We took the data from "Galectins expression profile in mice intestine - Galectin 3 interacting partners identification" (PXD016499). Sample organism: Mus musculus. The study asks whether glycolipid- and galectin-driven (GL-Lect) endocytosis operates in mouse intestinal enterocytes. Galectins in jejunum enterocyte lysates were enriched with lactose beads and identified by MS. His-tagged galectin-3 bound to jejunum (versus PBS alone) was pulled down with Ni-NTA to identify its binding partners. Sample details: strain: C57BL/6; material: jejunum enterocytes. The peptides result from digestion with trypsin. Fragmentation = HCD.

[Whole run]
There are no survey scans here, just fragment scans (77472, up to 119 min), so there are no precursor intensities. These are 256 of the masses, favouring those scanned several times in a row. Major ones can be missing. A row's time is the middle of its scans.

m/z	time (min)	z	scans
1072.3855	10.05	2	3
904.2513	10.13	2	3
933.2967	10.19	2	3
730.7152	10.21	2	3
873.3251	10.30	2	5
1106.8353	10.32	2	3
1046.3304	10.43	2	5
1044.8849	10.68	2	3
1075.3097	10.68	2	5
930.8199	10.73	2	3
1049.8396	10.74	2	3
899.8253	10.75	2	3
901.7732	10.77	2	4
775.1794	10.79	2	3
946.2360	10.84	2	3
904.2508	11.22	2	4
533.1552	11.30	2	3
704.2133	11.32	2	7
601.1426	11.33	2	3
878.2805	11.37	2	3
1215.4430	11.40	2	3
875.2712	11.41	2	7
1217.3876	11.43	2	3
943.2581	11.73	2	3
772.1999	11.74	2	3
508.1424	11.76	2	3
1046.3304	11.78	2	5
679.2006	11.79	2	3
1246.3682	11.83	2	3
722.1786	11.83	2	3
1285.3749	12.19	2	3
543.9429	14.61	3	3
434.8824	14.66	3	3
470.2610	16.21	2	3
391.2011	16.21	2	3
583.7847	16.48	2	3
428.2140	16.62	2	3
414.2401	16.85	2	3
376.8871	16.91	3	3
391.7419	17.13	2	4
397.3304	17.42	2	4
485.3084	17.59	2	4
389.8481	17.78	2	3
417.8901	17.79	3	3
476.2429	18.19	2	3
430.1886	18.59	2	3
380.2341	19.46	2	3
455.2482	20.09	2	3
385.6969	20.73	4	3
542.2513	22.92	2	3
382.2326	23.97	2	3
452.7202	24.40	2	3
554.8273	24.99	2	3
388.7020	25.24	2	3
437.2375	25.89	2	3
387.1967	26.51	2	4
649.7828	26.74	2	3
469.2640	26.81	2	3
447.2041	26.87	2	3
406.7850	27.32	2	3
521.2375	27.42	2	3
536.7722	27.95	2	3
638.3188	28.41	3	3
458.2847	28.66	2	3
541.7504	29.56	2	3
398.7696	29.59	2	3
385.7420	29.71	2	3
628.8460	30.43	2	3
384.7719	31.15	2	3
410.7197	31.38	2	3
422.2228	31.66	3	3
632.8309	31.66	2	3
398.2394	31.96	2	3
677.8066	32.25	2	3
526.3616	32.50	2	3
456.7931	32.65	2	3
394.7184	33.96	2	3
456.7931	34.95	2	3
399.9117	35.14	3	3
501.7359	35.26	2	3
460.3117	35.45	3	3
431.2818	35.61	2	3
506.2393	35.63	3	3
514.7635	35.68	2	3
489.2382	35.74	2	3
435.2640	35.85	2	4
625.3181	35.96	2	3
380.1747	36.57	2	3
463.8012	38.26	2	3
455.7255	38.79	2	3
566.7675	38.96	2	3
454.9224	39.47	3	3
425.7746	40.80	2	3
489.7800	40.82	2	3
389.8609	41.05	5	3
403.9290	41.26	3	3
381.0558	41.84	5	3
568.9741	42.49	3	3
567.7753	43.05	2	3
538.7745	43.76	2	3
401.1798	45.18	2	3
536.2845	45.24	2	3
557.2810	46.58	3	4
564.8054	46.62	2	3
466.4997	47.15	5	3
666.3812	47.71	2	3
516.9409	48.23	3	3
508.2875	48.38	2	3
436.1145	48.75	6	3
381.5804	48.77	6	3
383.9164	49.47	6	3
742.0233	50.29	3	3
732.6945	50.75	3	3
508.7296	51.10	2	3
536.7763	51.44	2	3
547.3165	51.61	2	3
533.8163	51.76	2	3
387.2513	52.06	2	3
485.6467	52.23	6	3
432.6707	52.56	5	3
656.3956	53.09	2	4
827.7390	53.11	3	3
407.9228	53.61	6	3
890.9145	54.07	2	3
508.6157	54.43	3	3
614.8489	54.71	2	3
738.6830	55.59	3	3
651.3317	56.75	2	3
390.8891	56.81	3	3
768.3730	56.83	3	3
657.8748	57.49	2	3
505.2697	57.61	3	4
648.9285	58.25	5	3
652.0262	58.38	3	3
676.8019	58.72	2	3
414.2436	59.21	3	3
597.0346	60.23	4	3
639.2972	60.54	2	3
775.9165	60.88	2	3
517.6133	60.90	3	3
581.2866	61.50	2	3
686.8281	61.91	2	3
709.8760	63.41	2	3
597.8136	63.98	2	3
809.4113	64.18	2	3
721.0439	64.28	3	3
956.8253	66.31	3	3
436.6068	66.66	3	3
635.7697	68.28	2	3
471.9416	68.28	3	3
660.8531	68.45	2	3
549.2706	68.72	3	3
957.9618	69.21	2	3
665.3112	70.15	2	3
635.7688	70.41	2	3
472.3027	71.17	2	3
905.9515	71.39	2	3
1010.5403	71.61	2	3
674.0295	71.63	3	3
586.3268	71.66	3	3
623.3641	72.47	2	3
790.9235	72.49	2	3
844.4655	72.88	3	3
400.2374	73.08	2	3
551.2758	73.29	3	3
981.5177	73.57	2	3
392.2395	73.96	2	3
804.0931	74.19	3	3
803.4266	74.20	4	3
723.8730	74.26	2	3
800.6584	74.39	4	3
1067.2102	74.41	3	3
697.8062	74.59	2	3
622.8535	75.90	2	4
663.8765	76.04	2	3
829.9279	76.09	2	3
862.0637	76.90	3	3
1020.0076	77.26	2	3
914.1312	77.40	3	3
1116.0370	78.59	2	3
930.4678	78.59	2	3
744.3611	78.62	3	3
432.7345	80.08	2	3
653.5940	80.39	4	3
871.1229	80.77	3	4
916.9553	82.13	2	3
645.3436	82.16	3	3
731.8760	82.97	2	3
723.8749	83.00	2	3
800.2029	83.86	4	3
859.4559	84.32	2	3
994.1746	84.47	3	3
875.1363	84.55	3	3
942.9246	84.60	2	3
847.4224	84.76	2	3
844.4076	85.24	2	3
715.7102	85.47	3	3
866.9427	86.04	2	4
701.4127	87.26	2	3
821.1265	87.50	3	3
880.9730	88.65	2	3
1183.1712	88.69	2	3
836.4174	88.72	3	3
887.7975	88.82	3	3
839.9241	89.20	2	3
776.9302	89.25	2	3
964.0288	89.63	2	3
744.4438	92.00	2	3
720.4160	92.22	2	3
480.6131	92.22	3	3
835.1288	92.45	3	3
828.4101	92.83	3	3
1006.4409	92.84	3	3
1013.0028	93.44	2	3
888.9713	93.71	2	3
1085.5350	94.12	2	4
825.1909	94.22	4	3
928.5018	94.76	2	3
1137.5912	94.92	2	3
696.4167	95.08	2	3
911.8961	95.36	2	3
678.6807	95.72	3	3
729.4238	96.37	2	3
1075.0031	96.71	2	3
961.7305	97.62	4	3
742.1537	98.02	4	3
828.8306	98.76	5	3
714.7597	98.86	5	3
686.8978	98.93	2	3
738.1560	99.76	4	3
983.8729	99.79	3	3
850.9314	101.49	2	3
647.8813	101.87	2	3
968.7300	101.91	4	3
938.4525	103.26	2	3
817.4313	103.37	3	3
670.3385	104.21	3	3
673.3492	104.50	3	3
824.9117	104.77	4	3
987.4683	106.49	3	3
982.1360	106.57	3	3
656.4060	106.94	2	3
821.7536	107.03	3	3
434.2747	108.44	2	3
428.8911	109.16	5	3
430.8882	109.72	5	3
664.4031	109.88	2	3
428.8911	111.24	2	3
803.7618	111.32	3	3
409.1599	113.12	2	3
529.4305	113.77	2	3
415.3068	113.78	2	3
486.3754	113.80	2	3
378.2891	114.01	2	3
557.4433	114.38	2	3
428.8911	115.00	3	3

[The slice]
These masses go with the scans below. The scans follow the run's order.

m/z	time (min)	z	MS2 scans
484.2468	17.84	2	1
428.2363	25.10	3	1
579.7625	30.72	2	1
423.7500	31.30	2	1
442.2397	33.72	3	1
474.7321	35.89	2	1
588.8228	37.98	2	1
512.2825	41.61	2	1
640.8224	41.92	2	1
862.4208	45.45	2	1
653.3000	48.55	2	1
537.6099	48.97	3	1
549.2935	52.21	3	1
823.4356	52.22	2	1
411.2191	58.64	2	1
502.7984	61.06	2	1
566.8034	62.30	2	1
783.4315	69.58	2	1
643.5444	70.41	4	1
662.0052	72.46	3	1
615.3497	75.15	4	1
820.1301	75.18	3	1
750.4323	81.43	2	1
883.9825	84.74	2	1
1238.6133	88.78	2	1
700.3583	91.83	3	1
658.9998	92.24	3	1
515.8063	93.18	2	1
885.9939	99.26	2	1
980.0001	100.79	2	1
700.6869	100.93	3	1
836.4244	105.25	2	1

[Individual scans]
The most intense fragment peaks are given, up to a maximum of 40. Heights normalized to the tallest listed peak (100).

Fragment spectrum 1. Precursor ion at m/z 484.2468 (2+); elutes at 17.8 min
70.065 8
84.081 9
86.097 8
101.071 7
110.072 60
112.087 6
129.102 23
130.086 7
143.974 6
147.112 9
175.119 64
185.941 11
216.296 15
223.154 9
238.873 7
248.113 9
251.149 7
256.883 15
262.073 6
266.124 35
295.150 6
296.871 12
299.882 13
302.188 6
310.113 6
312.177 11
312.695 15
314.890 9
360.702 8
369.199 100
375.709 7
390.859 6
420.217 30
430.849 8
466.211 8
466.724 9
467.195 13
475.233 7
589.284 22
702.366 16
Shortlist:
1) GAHLNYHR [secure]
Fragment annotation: 175.12 y1+ | 110.07 immonium H | 266.12 b3+ | 420.22 y6++ | 589.28 y4+ | 702.37 y5+ | 312.18 y2+ | 248.11 b3-H2O+ | 223.15 int HL-CO | 86.10 immonium L/I | 251.15 int HL | 101.07 a2+ | 112.09 immonium R-NH3

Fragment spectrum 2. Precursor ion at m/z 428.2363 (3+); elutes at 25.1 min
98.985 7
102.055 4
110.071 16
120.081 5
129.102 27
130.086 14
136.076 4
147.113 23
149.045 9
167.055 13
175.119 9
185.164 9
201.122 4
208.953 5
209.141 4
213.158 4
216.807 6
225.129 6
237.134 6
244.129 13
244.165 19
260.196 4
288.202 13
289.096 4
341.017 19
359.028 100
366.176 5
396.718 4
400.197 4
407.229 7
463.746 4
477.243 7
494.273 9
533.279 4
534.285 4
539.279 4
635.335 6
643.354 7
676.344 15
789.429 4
Shortlist:
1) KEVHLGAC[Carbamidomethyl]GALK [probable]
Fragment annotation: 129.10 y1-H2O+ | 147.11 y1+ | 110.07 immonium H | 676.34 y7+ | 130.09 y1-NH3+ | 494.27 b4+ | 477.24 b4-NH3+ | 366.18 int EVH | 260.20 y2+ | 463.75 y9++ | 789.43 y8+ | 102.06 immonium E | 289.10 int GAC[Carbamidomethyl]

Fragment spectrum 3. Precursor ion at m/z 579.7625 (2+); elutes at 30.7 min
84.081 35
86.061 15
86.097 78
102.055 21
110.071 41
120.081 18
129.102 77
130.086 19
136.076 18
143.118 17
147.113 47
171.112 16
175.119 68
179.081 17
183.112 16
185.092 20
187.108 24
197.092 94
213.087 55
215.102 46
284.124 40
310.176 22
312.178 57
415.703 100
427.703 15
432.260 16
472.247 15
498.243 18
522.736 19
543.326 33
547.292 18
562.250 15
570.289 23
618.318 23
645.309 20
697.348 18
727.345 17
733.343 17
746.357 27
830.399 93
Shortlist:
1) [Delta:H(2)C(2)]-EGAETFADHR [probable]
Fragment annotation: 175.12 y1+ | 312.18 y2+ | 213.09 b2+ | 110.07 immonium H | 284.12 b3+ | 746.36 y6+ | 102.06 immonium E | 185.09 a2+ | 645.31 y5+ | 498.24 y4+ | 120.08 immonium F

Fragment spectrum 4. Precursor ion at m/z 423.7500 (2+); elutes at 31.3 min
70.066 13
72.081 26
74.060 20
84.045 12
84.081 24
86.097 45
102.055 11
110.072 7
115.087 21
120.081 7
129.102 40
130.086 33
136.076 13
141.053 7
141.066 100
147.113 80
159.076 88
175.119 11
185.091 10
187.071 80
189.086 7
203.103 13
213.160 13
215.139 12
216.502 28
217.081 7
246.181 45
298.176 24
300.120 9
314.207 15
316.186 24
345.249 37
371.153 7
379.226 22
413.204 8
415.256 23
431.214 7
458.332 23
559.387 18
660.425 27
Shortlist:
1) ADTTIVVK [secure]
Fragment annotation: 159.08 a2+ | 147.11 y1+ | 187.07 b2+ | 86.10 immonium L/I | 246.18 y2+ | 129.10 y1-H2O+ | 345.25 y3+ | 130.09 y1-NH3+ | 660.43 y6+ | 72.08 immonium V | 298.18 int TTI-H2O | 84.08 immonium K-NH3 | 316.19 int TTI | 415.26 int TTIV | 458.33 y4+ | 379.23 y7-H2O++ | 74.06 immonium T | 559.39 y5+ | 314.21 int TIV | 203.10 int TT | 213.16 int IV | 215.14 int TI | 185.09 int TT-H2O | 431.21 int DTTI | 189.09 int DT-CO | 371.15 b4-H2O+ | 217.08 int DT

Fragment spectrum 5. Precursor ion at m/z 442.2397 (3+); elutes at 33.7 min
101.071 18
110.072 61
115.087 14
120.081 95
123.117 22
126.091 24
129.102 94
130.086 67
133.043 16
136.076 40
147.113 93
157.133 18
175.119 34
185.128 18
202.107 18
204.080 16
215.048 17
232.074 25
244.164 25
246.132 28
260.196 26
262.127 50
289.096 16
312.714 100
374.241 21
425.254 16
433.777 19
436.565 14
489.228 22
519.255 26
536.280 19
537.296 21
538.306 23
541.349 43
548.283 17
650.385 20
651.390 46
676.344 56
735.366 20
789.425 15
Shortlist:
1) [Acetyl]-KEVHLGAC[Carbamidomethyl]GALK [outside chance]
Fragment annotation: 129.10 y1-H2O+ | 147.11 y1+ | 130.09 y1-NH3+ | 110.07 immonium H | 676.34 y7+ | 519.26 b4-NH3+ | 260.20 y2+ | 489.23 b9-NH3++ | 536.28 b4+ | 548.28 y5+ | 289.10 int GAC[Carbamidomethyl] | 133.04 immonium C(cam) | 789.43 y8+ | 436.57 parent-NH3+++

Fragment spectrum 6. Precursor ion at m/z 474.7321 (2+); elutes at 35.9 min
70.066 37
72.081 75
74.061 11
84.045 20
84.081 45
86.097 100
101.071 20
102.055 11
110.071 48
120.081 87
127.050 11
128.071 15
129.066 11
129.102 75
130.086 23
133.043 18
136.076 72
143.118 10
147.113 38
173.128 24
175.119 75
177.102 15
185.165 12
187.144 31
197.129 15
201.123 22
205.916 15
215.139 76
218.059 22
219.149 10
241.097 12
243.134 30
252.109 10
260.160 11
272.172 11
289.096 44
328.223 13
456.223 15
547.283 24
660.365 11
Shortlist:
1) C[Carbamidomethyl]GALSIGDR [secure]
Fragment annotation: 86.10 immonium L/I | 175.12 y1+ | 289.10 b3+ | 547.28 y5+ | 218.06 b2+ | 133.04 a1+ | 660.37 y6+

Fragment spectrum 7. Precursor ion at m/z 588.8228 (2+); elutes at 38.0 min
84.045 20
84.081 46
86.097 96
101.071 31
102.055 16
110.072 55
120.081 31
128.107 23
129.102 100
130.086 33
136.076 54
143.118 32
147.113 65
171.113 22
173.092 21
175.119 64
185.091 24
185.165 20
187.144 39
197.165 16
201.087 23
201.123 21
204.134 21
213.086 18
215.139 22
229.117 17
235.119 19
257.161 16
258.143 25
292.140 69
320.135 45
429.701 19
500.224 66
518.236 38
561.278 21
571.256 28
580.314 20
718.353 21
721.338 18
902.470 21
Shortlist: not identified

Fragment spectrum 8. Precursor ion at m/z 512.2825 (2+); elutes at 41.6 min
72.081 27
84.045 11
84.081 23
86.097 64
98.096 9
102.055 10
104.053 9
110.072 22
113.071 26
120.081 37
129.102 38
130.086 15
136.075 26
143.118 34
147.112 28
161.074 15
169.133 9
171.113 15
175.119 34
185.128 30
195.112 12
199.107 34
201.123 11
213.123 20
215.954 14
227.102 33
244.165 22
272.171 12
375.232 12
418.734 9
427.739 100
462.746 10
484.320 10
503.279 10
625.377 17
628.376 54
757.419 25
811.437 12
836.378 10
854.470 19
Shortlist: unassigned

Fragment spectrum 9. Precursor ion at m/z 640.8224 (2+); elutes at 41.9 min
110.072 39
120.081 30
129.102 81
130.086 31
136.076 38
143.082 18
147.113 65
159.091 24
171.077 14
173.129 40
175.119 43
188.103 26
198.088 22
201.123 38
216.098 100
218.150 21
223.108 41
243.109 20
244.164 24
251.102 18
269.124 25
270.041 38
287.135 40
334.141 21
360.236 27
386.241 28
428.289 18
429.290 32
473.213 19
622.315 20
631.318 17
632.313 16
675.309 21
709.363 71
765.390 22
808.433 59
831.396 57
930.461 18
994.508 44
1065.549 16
Shortlist:
1) NTAWVSFDGRK [secure]
Fragment annotation: 216.10 b2+ | 129.10 y1-H2O+ | 709.36 y6+ | 147.11 y1+ | 808.43 y7+ | 994.51 y8+ | 287.14 b3+ | 130.09 y1-NH3+ | 120.08 immonium F | 360.24 y3+ | 188.10 a2+ | 269.12 b3-H2O+ | 159.09 immonium W | 198.09 b2-H2O+ | 473.21 b4+ | 1065.55 y9+ | 632.31 parent-NH3++

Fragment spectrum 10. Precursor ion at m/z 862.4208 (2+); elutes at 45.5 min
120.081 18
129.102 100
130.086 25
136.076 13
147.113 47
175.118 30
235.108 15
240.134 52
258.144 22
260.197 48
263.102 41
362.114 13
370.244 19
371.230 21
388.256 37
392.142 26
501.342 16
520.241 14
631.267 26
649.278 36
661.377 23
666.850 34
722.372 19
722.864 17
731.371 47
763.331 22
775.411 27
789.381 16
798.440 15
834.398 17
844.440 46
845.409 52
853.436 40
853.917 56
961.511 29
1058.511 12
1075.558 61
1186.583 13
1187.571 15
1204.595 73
Shortlist:
1) FDEKENVSNC[Carbamidomethyl]IQLK [secure]
Fragment annotation: 129.10 y1-H2O+ | 1204.60 y10+ | 1075.56 y9+ | 853.92 parent-NH3++ | 240.13 int EK-H2O | 845.41 y7-NH3+ | 260.20 y2+ | 147.11 y1+ | 731.37 y12++ | 844.44 y7-H2O+ | 263.10 b2+ | 388.26 y3+ | 649.28 b5+ | 666.85 y11++ | 961.51 y8+ | 775.41 y6+ | 392.14 b3+ | 631.27 b5-H2O+ | 130.09 y1-NH3+ | 661.38 y5+ | 763.33 b6+ | 258.14 int EK | 371.23 y3-NH3+ | 370.24 y3-H2O+ | 722.37 y12-H2O++ | 120.08 immonium F | 722.86 y12-NH3++ | 501.34 y4+ | 235.11 a2+ | 1187.57 y10-NH3+ | 520.24 b4+ | 362.11 int SNC[Carbamidomethyl] | 1186.58 y10-H2O+

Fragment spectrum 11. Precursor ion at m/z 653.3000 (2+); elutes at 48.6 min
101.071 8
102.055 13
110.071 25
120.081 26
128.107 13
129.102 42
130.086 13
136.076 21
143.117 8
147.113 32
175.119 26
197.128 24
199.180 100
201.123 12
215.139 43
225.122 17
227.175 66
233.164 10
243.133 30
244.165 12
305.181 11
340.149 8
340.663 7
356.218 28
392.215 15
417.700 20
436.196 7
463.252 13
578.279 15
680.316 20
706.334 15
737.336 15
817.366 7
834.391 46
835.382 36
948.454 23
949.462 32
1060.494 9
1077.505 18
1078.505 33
Shortlist:
1) ELDNPGPFTC[Carbamidomethyl]R [secure]
Fragment annotation: 834.39 y7+ | 215.14 a2+ | 243.13 b2+ | 120.08 immonium F | 175.12 y1+ | 680.32 y5+ | 417.70 y7++ | 225.12 b2-H2O+ | 737.34 y6+ | 102.06 a1+ | 340.15 b3-H2O+ | 340.66 y5++ | 436.20 y3+ | 817.37 y7-NH3+
Probable second peptide in the scan: LLELEQDASSAK, charge 2, m/z 652.34; its peaks: 147.11 y1+ | 227.18 b2+ | 305.18 y3+ | 356.22 b3+ | 392.22 y4+ | 463.25 y5+ | 578.28 y6+ | 706.33 y7+ | 835.38 y8+ | 1077.51 y10+

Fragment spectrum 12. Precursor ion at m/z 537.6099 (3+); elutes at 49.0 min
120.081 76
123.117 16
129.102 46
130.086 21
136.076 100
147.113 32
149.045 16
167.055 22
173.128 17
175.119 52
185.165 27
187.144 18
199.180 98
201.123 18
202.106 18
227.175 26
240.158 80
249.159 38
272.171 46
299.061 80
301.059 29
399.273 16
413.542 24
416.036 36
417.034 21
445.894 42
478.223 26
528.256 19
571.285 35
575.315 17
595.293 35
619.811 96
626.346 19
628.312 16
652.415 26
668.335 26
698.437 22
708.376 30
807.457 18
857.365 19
Shortlist:
1) LINANMM[Oxidation]VLGHEPR [uncertain]
2) LINANM[Oxidation]MVLGHEPR [outside chance]
Too few site-determining ions to place the modification firmly.
Fragment annotation (top candidate): 199.18 a2+ | 175.12 y1+ | 272.17 y2+ | 595.29 y5+ | 708.38 y6+ | 227.18 b2+

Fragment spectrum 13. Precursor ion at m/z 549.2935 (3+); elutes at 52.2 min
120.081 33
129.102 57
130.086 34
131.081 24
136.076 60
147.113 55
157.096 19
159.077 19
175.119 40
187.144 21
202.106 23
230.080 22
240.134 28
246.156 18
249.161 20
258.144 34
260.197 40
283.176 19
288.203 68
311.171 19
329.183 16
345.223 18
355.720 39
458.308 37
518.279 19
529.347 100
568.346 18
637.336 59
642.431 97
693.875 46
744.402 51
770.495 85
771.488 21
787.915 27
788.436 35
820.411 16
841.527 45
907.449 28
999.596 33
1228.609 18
Shortlist:
1) ASTLLRDEELEEIK [secure]
Fragment annotation: 637.34 y10++ | 129.10 y1-H2O+ | 147.11 y1+ | 744.40 y12++ | 693.88 y11++ | 260.20 y2+ | 130.09 y1-NH3+ | 787.92 y13++ | 131.08 a2+ | 159.08 b2+ | 518.28 y4+
Probable second peptide in the scan: VGTAQLALVAR, charge 2, m/z 549.84; its peaks: 157.10 b2+ | 175.12 y1+ | 246.16 y2+ | 258.14 b3+ | 329.18 b4+ | 345.22 y3+ | 458.31 y4+ | 529.35 y5+ | 642.43 y6+ | 841.53 y8+ | 999.60 y10+

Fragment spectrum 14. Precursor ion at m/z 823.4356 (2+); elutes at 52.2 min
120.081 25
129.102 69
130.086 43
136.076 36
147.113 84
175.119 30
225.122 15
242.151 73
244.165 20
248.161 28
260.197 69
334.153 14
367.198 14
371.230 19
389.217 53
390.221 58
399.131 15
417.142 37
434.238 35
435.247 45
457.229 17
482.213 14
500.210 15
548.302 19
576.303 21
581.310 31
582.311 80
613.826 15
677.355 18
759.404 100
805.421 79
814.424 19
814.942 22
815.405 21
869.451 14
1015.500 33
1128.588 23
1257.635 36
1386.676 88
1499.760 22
Shortlist:
1) ASTLLRDEELEEIK [probable]
Fragment annotation: 1386.68 b12+ | 147.11 y1+ | 129.10 y1-H2O+ | 260.20 y2+ | 130.09 y1-NH3+ | 1257.64 b11+ | 1015.50 b9+ | 1128.59 b10+ | 1499.76 b13+ | 814.42 parent-H2O++ | 371.23 y3-H2O+

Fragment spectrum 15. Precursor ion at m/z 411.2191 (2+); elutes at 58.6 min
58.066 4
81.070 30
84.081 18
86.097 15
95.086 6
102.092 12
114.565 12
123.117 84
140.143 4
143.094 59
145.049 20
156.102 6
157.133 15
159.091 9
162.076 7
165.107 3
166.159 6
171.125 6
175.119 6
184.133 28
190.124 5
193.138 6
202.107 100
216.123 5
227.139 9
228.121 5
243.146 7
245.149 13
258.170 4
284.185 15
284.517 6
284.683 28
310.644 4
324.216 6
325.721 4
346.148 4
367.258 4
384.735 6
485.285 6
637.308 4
Shortlist: no reliable match

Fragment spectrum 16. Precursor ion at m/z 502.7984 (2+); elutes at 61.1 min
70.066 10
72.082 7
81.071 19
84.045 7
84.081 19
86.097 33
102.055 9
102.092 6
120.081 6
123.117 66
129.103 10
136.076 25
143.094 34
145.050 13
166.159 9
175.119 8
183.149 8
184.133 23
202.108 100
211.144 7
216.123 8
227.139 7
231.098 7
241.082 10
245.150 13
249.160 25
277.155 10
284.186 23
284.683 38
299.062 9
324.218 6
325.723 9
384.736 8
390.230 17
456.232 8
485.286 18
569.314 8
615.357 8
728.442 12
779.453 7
Shortlist:
1) LYLNVLNR [probable]
Fragment annotation: 86.10 immonium L/I | 136.08 immonium Y | 249.16 a2+ | 728.44 y6+ | 277.16 b2+ | 615.36 y5+ | 175.12 y1+ | 72.08 immonium V

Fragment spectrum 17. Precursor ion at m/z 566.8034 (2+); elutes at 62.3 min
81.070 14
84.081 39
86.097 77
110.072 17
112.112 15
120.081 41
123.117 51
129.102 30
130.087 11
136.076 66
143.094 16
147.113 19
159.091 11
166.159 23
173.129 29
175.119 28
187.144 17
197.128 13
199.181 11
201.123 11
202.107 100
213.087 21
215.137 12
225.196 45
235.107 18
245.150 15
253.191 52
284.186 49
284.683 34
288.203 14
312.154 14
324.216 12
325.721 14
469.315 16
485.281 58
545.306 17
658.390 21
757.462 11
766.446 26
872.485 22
Shortlist:
1) YPDVIQELR [secure]
Fragment annotation: 86.10 immonium L/I | 136.08 immonium Y | 485.28 y8++ | 175.12 y1+ | 872.49 y7+ | 658.39 y5+ | 545.31 y4+ | 288.20 y2+ | 312.15 int PDV | 757.46 y6+

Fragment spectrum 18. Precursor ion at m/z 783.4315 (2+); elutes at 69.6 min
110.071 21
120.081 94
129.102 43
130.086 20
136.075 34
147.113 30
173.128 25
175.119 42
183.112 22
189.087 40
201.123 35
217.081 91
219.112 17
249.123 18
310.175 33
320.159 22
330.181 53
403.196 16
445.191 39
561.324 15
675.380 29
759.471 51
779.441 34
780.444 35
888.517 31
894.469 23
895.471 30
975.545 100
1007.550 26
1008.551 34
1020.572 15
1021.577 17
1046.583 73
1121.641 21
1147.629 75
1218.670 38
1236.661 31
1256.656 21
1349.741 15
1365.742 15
Shortlist:
1) VTFATASESSALLIR [secure]
Fragment annotation: 975.55 y9+ | 120.08 immonium F | 217.08 int SE | 1147.63 y11+ | 1046.58 y10+ | 330.18 b3-H2O+ | 759.47 y7+ | 175.12 y1+ | 189.09 int SE-CO | 1218.67 y12+ | 201.12 b2+ | 888.52 y8+ | 173.13 a2+ | 320.16 int TFA | 183.11 b2-H2O+ | 249.12 int TF | 219.11 int FA | 1365.74 y13+

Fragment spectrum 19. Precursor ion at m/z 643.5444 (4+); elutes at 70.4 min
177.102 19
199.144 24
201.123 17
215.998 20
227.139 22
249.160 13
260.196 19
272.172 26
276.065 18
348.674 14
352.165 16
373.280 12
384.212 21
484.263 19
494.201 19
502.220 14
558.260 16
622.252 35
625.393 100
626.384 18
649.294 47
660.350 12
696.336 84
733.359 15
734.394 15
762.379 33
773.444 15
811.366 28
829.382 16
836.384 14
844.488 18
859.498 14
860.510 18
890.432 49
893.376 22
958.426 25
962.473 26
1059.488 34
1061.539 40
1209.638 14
Shortlist:
1) TRDEFLQYAC[Carbamidomethyl]DITFDPDTAHR [probable]
Fragment annotation: 696.34 y6+ | 890.43 b7+ | 649.29 b5+ | 1059.49 y9+ | 762.38 b6+ | 811.37 y7+ | 958.43 y8+ | 484.26 y4+ | 348.67 y6++ | 502.22 b4+

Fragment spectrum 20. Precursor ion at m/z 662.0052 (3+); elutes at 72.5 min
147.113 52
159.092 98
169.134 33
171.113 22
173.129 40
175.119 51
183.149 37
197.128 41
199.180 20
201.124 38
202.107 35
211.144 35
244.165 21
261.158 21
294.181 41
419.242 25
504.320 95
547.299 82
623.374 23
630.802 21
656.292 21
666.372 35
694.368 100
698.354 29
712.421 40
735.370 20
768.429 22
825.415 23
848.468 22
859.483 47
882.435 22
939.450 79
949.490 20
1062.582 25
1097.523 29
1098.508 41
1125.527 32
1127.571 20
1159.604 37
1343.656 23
Shortlist:
1) RYVQFMGGWFAHPIFK [secure]
Fragment annotation: 694.37 b5+ | 159.09 immonium W | 504.32 y4+ | 547.30 b4+ | 939.45 b8+ | 147.11 y1+ | 859.48 y7+ | 294.18 y2+ | 712.42 y6+ | 183.15 int PI-CO | 1159.60 y10+ | 666.37 a5+ | 211.14 int PI | 1125.53 b9+ | 419.24 b3+ | 825.42 b6+ | 1343.66 b11+ | 882.44 b7+ | 261.16 int IF

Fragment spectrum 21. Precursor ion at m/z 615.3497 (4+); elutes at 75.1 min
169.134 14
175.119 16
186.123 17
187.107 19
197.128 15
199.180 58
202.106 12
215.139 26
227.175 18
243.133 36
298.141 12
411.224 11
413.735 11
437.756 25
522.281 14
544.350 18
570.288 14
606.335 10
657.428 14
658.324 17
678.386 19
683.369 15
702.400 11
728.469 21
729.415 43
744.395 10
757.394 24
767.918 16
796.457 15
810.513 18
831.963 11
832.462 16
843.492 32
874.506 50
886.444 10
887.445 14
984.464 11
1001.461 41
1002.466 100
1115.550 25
Shortlist:
1) SGKPAELLKMFGIDKDAIVQAVK [secure]
Fragment annotation: 729.42 y20+++ | 843.49 y8+ | 728.47 y7+ | 544.35 y5+ | 832.46 y15++ M+1 | 767.92 y14++ | 796.46 b8+ | 683.37 b7+ | 570.29 b6+ | 657.43 y6+ | 298.14 int PAE | 413.74 y8-NH3++ | 831.96 y15++ | 411.22 int PAEL | 702.40 y13++ | 744.40 b14++

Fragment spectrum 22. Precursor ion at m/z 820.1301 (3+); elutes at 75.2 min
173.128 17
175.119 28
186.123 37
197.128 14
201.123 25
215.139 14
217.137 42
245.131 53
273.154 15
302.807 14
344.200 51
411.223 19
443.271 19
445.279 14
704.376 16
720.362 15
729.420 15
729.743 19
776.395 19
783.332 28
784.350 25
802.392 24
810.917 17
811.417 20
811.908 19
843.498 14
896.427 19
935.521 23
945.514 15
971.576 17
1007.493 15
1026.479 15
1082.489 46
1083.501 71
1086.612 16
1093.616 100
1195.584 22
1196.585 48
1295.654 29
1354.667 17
Shortlist:
1) SGKPAELLKMFGIDKDAIVQAVK [uncertain]
Fragment annotation: 1093.62 y20++ | 971.58 y9+ | 1086.61 y10+ | 273.15 b3+ | 843.50 y8+ | 445.28 y4+

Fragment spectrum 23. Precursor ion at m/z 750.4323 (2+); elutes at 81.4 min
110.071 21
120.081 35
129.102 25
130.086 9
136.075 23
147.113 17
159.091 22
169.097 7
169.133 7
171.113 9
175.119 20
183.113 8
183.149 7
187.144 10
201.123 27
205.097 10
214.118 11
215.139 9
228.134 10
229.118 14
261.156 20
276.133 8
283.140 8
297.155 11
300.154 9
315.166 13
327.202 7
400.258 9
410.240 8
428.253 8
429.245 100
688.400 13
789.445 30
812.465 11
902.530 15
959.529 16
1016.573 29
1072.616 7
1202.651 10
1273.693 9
Shortlist:
1) LGGSLLFGNLVPANK [secure]
Fragment annotation: 429.25 y4+ | 120.08 immonium F | 201.12 int SL | 129.10 y1-H2O+ | 261.16 y2+ | 147.11 y1+ | 959.53 y9+ | 688.40 b7+ | 315.17 b4+ | 812.47 y8+ | 297.16 b4-H2O+ | 205.10 int FG | 228.13 b3+ | 400.26 a5+ | 130.09 y1-NH3+ | 171.11 b2+ | 183.11 int SL-H2O | 410.24 b5-H2O+ | 283.14 int PAN | 428.25 b5+ | 1072.62 y10+ | 327.20 int NLV | 169.10 int PA
Probable second peptide in the scan: EVAWNLTSVDLVR, charge 2, m/z 751.40; its peaks: 175.12 y1+ | 229.12 b2+ | 300.15 b3+ | 789.45 y7+ | 902.53 y8+ | 1016.57 y9+ | 1202.65 y10+ | 1273.69 y11+

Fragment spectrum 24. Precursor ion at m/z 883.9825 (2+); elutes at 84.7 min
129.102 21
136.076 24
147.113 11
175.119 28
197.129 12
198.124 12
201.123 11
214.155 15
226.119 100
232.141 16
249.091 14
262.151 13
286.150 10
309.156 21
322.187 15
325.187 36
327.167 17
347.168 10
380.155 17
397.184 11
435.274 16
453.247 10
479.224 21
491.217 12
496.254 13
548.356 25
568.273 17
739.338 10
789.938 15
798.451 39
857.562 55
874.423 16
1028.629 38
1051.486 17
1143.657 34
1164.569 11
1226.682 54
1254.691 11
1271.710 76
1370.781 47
Shortlist:
1) GNPQVQDGNPVILLFR [secure]
Fragment annotation: 226.12 int PQ | 1271.71 y11+ | 857.56 y7+ | 1370.78 y12+ | 798.45 y14++ | 1028.63 y9+ | 325.19 int PQV | 1143.66 y10+ | 175.12 y1+ | 548.36 y4+ | 479.22 b5-NH3+ | 380.16 b4-NH3+ | 568.27 int PQVQD | 435.27 y3+ | 789.94 y14-NH3++ | 322.19 y2+ | 496.25 b5+ | 197.13 int PV | 198.12 int PQ-CO | 397.18 b4+ | 1254.69 y11-NH3+ | 453.25 int PQVQ | 739.34 b7+

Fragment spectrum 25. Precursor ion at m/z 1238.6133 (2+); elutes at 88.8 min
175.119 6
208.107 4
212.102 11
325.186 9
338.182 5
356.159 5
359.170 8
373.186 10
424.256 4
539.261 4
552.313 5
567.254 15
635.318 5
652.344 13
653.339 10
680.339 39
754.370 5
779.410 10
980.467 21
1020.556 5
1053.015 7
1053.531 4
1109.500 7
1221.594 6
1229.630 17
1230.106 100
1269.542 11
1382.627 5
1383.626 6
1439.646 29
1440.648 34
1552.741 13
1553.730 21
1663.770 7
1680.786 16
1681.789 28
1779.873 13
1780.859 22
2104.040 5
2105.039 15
Shortlist:
1) QPFPNIVQLGLC[Carbamidomethyl]EPETSEVYR [secure]
Fragment annotation: 1230.11 parent-NH3++ | 680.34 b6-NH3+ | 1440.65 y12+ M+1 | 1439.65 y12+ | 1681.79 y14+ M+1 | 980.47 y8+ | 1680.79 y14+ | 567.25 b5-NH3+ | 1779.87 y15+ | 1552.74 y13+ | 212.10 int PN | 1269.54 y10+ | 779.41 b7-NH3+ | 373.19 b3+ | 325.19 int PNI | 359.17 int FPN | 1663.77 y14-NH3+ | 1109.50 y9+ | 175.12 y1+ | 1383.63 y11+ M+1 | 1382.63 y11+ | 635.32 y5-H2O+ | 356.16 b3-NH3+ | 1020.56 b9-NH3+ | 552.31 int PNIVQ | 2104.04 y18+ | 754.37 y6+ | 338.18 y2+ | 424.26 int PNIV | 208.11 b2-H2O+

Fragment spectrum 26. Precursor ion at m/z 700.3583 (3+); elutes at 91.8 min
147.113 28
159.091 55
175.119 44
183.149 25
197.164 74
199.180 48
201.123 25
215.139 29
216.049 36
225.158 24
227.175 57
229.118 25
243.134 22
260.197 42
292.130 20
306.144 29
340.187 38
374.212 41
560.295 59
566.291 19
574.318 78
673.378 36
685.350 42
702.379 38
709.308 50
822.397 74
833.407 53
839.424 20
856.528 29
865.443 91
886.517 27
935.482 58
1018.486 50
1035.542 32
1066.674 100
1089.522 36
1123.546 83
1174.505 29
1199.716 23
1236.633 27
Shortlist:
1) GLGNGLALWQAGQC[Carbamidomethyl]LWAQR [probable]
Fragment annotation: 560.30 y4+ | 159.09 immonium W | 833.41 y6+ | 1018.49 y8+ | 175.12 y1+ | 374.21 y3+ | 1089.52 y9+ | 673.38 y5+ | 566.29 b7-NH3+
Probable second peptide in the scan: IDLDHDLIMGIYQGAADLK, charge 3, m/z 701.03; its peaks: 147.11 y1+ | 229.12 b2+ | 260.20 y2+ | 574.32 y6+ | 702.38 y7+ | 822.40 b7+ | 865.44 y8+ | 935.48 b8+ | 1035.54 y10+ | 1123.55 b10+ | 1236.63 b11+

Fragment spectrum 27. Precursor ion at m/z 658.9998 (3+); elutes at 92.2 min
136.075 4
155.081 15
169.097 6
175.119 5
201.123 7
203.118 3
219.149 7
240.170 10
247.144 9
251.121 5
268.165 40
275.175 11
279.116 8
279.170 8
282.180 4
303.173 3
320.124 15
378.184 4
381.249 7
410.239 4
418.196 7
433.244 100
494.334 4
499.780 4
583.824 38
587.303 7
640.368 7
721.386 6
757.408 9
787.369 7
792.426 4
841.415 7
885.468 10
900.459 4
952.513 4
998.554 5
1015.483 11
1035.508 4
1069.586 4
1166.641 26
Shortlist:
1) VPPEVM[Oxidation]TAVDQALQEFGK [uncertain]
Fragment annotation: 841.42 b8+ | 721.39 y6+ | 792.43 y7+ | 1035.51 y9+
Probable second peptide in the scan: GDFMFVIPALQVAHFQR, charge 3, m/z 659.35; its peaks: 175.12 y1+ | 320.12 b3+ | 587.30 y4+ | 757.41 y6+ | 885.47 y7+ | 998.55 y8+ | 1069.59 y9+ | 1166.64 y10+

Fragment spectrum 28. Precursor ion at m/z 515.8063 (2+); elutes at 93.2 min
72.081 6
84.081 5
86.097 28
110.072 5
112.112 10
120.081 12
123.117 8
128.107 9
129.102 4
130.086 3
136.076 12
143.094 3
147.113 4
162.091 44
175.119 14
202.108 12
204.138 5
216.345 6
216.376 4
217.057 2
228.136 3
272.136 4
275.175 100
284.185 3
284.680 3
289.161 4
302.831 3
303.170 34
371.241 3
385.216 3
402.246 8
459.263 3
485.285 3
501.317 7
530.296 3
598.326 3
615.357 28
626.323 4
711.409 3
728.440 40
Relative to scan 16, this peptide measures about 26.02 Da heavier. Recurring here: that scan's y1+, y5+ and y6+. Moved by the same mass: that scan's b2+ to 303.17.
Shortlist:
1) [Delta:H(2)C(2)]-LYLNVLNR [favoured]
Fragment annotation: 275.18 a2+ | 728.44 y6+ | 303.17 b2+ | 615.36 y5+ | 86.10 immonium L/I | 175.12 y1+ | 136.08 immonium Y | 112.11 a1+ | 402.25 y3+ | 501.32 y4+ | 72.08 immonium V | 272.14 y2-NH3+ | 289.16 y2+ | 711.41 y6-NH3+ | 598.33 y5-NH3+ | 228.14 int LN | 530.30 b4+ | 385.22 y3-NH3+

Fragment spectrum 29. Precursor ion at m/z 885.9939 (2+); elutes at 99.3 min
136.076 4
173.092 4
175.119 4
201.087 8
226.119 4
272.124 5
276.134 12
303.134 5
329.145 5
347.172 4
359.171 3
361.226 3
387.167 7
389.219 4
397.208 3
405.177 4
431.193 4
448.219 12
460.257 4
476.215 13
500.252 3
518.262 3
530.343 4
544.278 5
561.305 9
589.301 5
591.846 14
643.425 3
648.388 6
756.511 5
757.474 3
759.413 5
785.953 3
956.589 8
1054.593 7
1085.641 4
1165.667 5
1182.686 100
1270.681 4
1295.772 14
Shortlist:
1) AEAGFLPEAELLNLRK [secure]
Fragment annotation: 1182.69 y10+ | 591.85 y10++ | 1295.77 y11+ | 476.22 b5+ | 448.22 a5+ | 276.13 int AGF | 561.31 a6+ | 201.09 b2+ | 956.59 y8+ | 648.39 y11++ | 589.30 b6+ | 756.51 y6+ | 329.15 b4+ | 272.12 b3+ | 1165.67 y10-NH3+ | 1085.64 y9+ | 389.22 int AGFL | 530.34 y4+ | 405.18 int EAGF | 173.09 a2+ | 643.43 y5+ | 785.95 y14++

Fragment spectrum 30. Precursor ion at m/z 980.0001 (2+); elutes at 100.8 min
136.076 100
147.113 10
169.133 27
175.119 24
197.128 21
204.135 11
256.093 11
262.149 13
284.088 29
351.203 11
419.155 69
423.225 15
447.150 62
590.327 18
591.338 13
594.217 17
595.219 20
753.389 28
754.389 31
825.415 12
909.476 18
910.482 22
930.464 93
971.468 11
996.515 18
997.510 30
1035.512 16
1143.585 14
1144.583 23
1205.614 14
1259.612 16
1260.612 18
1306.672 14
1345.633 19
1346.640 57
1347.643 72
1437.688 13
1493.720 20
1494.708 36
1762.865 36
Shortlist:
1) VPPEVMTAVDQALQEFGK [secure]
Fragment annotation: 930.46 y17++ | 1762.87 y16+ | 754.39 b7+ | 169.13 a2+ | 197.13 b2+ | 1035.51 y9+ | 423.23 b4+ | 1306.67 y12+ | 1205.61 y11+ | 1437.69 y13+ | 825.42 b8+ | 351.20 y3+ | 204.14 y2+ | 147.11 y1+

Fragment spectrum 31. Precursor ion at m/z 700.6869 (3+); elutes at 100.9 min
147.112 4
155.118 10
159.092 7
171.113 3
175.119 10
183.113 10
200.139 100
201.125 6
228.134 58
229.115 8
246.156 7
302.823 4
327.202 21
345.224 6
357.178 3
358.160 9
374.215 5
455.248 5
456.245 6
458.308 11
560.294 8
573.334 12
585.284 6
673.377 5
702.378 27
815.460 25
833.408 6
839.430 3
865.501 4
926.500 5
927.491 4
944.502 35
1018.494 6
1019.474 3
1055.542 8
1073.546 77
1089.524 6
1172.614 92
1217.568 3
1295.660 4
Against scan 26, this peptide measures about 0.99 Da heavier. The peaks in common include scan 26's y1+, y3+, y4+, y5+, y6+, y8+ and y9+.
Shortlist:
1) GLGN[Deamidated]GLALWQAGQC[Carbamidomethyl]LWAQR [probable]
Fragment annotation: 200.14 a3+ | 228.13 b3+ | 175.12 y1+ | 560.29 y4+ | 159.09 immonium W | 1018.49 y8+ | 1089.52 y9+ | 833.41 y6+ | 673.38 y5+ | 374.22 y3+ | 171.11 b2+ | 357.18 int N[Deamidated]GLA

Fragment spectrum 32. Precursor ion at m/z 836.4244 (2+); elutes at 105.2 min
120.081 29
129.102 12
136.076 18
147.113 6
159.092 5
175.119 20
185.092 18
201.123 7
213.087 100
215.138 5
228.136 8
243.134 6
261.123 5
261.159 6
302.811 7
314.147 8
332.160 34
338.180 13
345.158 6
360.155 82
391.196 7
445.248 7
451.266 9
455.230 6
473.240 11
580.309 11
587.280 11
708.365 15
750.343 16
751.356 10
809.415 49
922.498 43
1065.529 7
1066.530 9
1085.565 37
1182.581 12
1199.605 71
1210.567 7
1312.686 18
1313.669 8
Shortlist:
1) [Delta:H(2)C(2)]-EGFINYLTQELYR [probable]
Fragment annotation: 213.09 b2+ | 360.16 b3+ | 1199.61 y9+ | 809.42 y6+ | 922.50 y7+ | 1085.57 y8+ | 332.16 a3+ | 120.08 immonium F | 175.12 y1+ | 1312.69 y10+ | 136.08 immonium Y | 185.09 a2+ | 750.34 b6+ | 708.37 y5+ | 338.18 y2+ | 1182.58 y9-NH3+ | 580.31 y4+ | 587.28 b5+ | 473.24 b4+ | 451.27 y3+ | 228.14 int IN | 391.20 int INY | 455.23 b4-H2O+ | 243.13 int EL | 261.16 int FI | 215.14 int LT

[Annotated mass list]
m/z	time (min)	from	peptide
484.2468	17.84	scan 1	GAHLNYHR
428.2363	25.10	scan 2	KEVHLGAC[Carbamidomethyl]GALK
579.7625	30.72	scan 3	[Delta:H(2)C(2)]-EGAETFADHR
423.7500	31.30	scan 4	ADTTIVVK
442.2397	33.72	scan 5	[Acetyl]-KEVHLGAC[Carbamidomethyl]GALK (only a guess)
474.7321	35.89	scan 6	C[Carbamidomethyl]GALSIGDR
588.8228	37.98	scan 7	no label
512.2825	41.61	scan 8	no label
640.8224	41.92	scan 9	NTAWVSFDGRK
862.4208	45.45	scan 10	FDEKENVSNC[Carbamidomethyl]IQLK
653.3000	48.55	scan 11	ELDNPGPFTC[Carbamidomethyl]R
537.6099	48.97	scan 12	LINANMM[Oxidation]VLGHEPR (site uncertain)
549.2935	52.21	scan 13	ASTLLRDEELEEIK
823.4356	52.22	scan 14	ASTLLRDEELEEIK
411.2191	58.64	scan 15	no label
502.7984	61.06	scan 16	LYLNVLNR
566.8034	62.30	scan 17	YPDVIQELR
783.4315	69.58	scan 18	VTFATASESSALLIR
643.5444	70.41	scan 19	TRDEFLQYAC[Carbamidomethyl]DITFDPDTAHR
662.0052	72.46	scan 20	RYVQFMGGWFAHPIFK
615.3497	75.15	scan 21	SGKPAELLKMFGIDKDAIVQAVK
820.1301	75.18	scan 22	SGKPAELLKMFGIDKDAIVQAVK (uncertain)
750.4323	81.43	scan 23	LGGSLLFGNLVPANK
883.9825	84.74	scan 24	GNPQVQDGNPVILLFR
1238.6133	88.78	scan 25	QPFPNIVQLGLC[Carbamidomethyl]EPETSEVYR
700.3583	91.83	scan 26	GLGNGLALWQAGQC[Carbamidomethyl]LWAQR
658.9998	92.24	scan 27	VPPEVM[Oxidation]TAVDQALQEFGK (uncertain)
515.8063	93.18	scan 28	[Delta:H(2)C(2)]-LYLNVLNR (uncertain)
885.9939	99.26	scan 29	AEAGFLPEAELLNLRK
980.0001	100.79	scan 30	VPPEVMTAVDQALQEFGK
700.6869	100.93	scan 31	GLGN[Deamidated]GLALWQAGQC[Carbamidomethyl]LWAQR
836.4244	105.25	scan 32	[Delta:H(2)C(2)]-EGFINYLTQELYR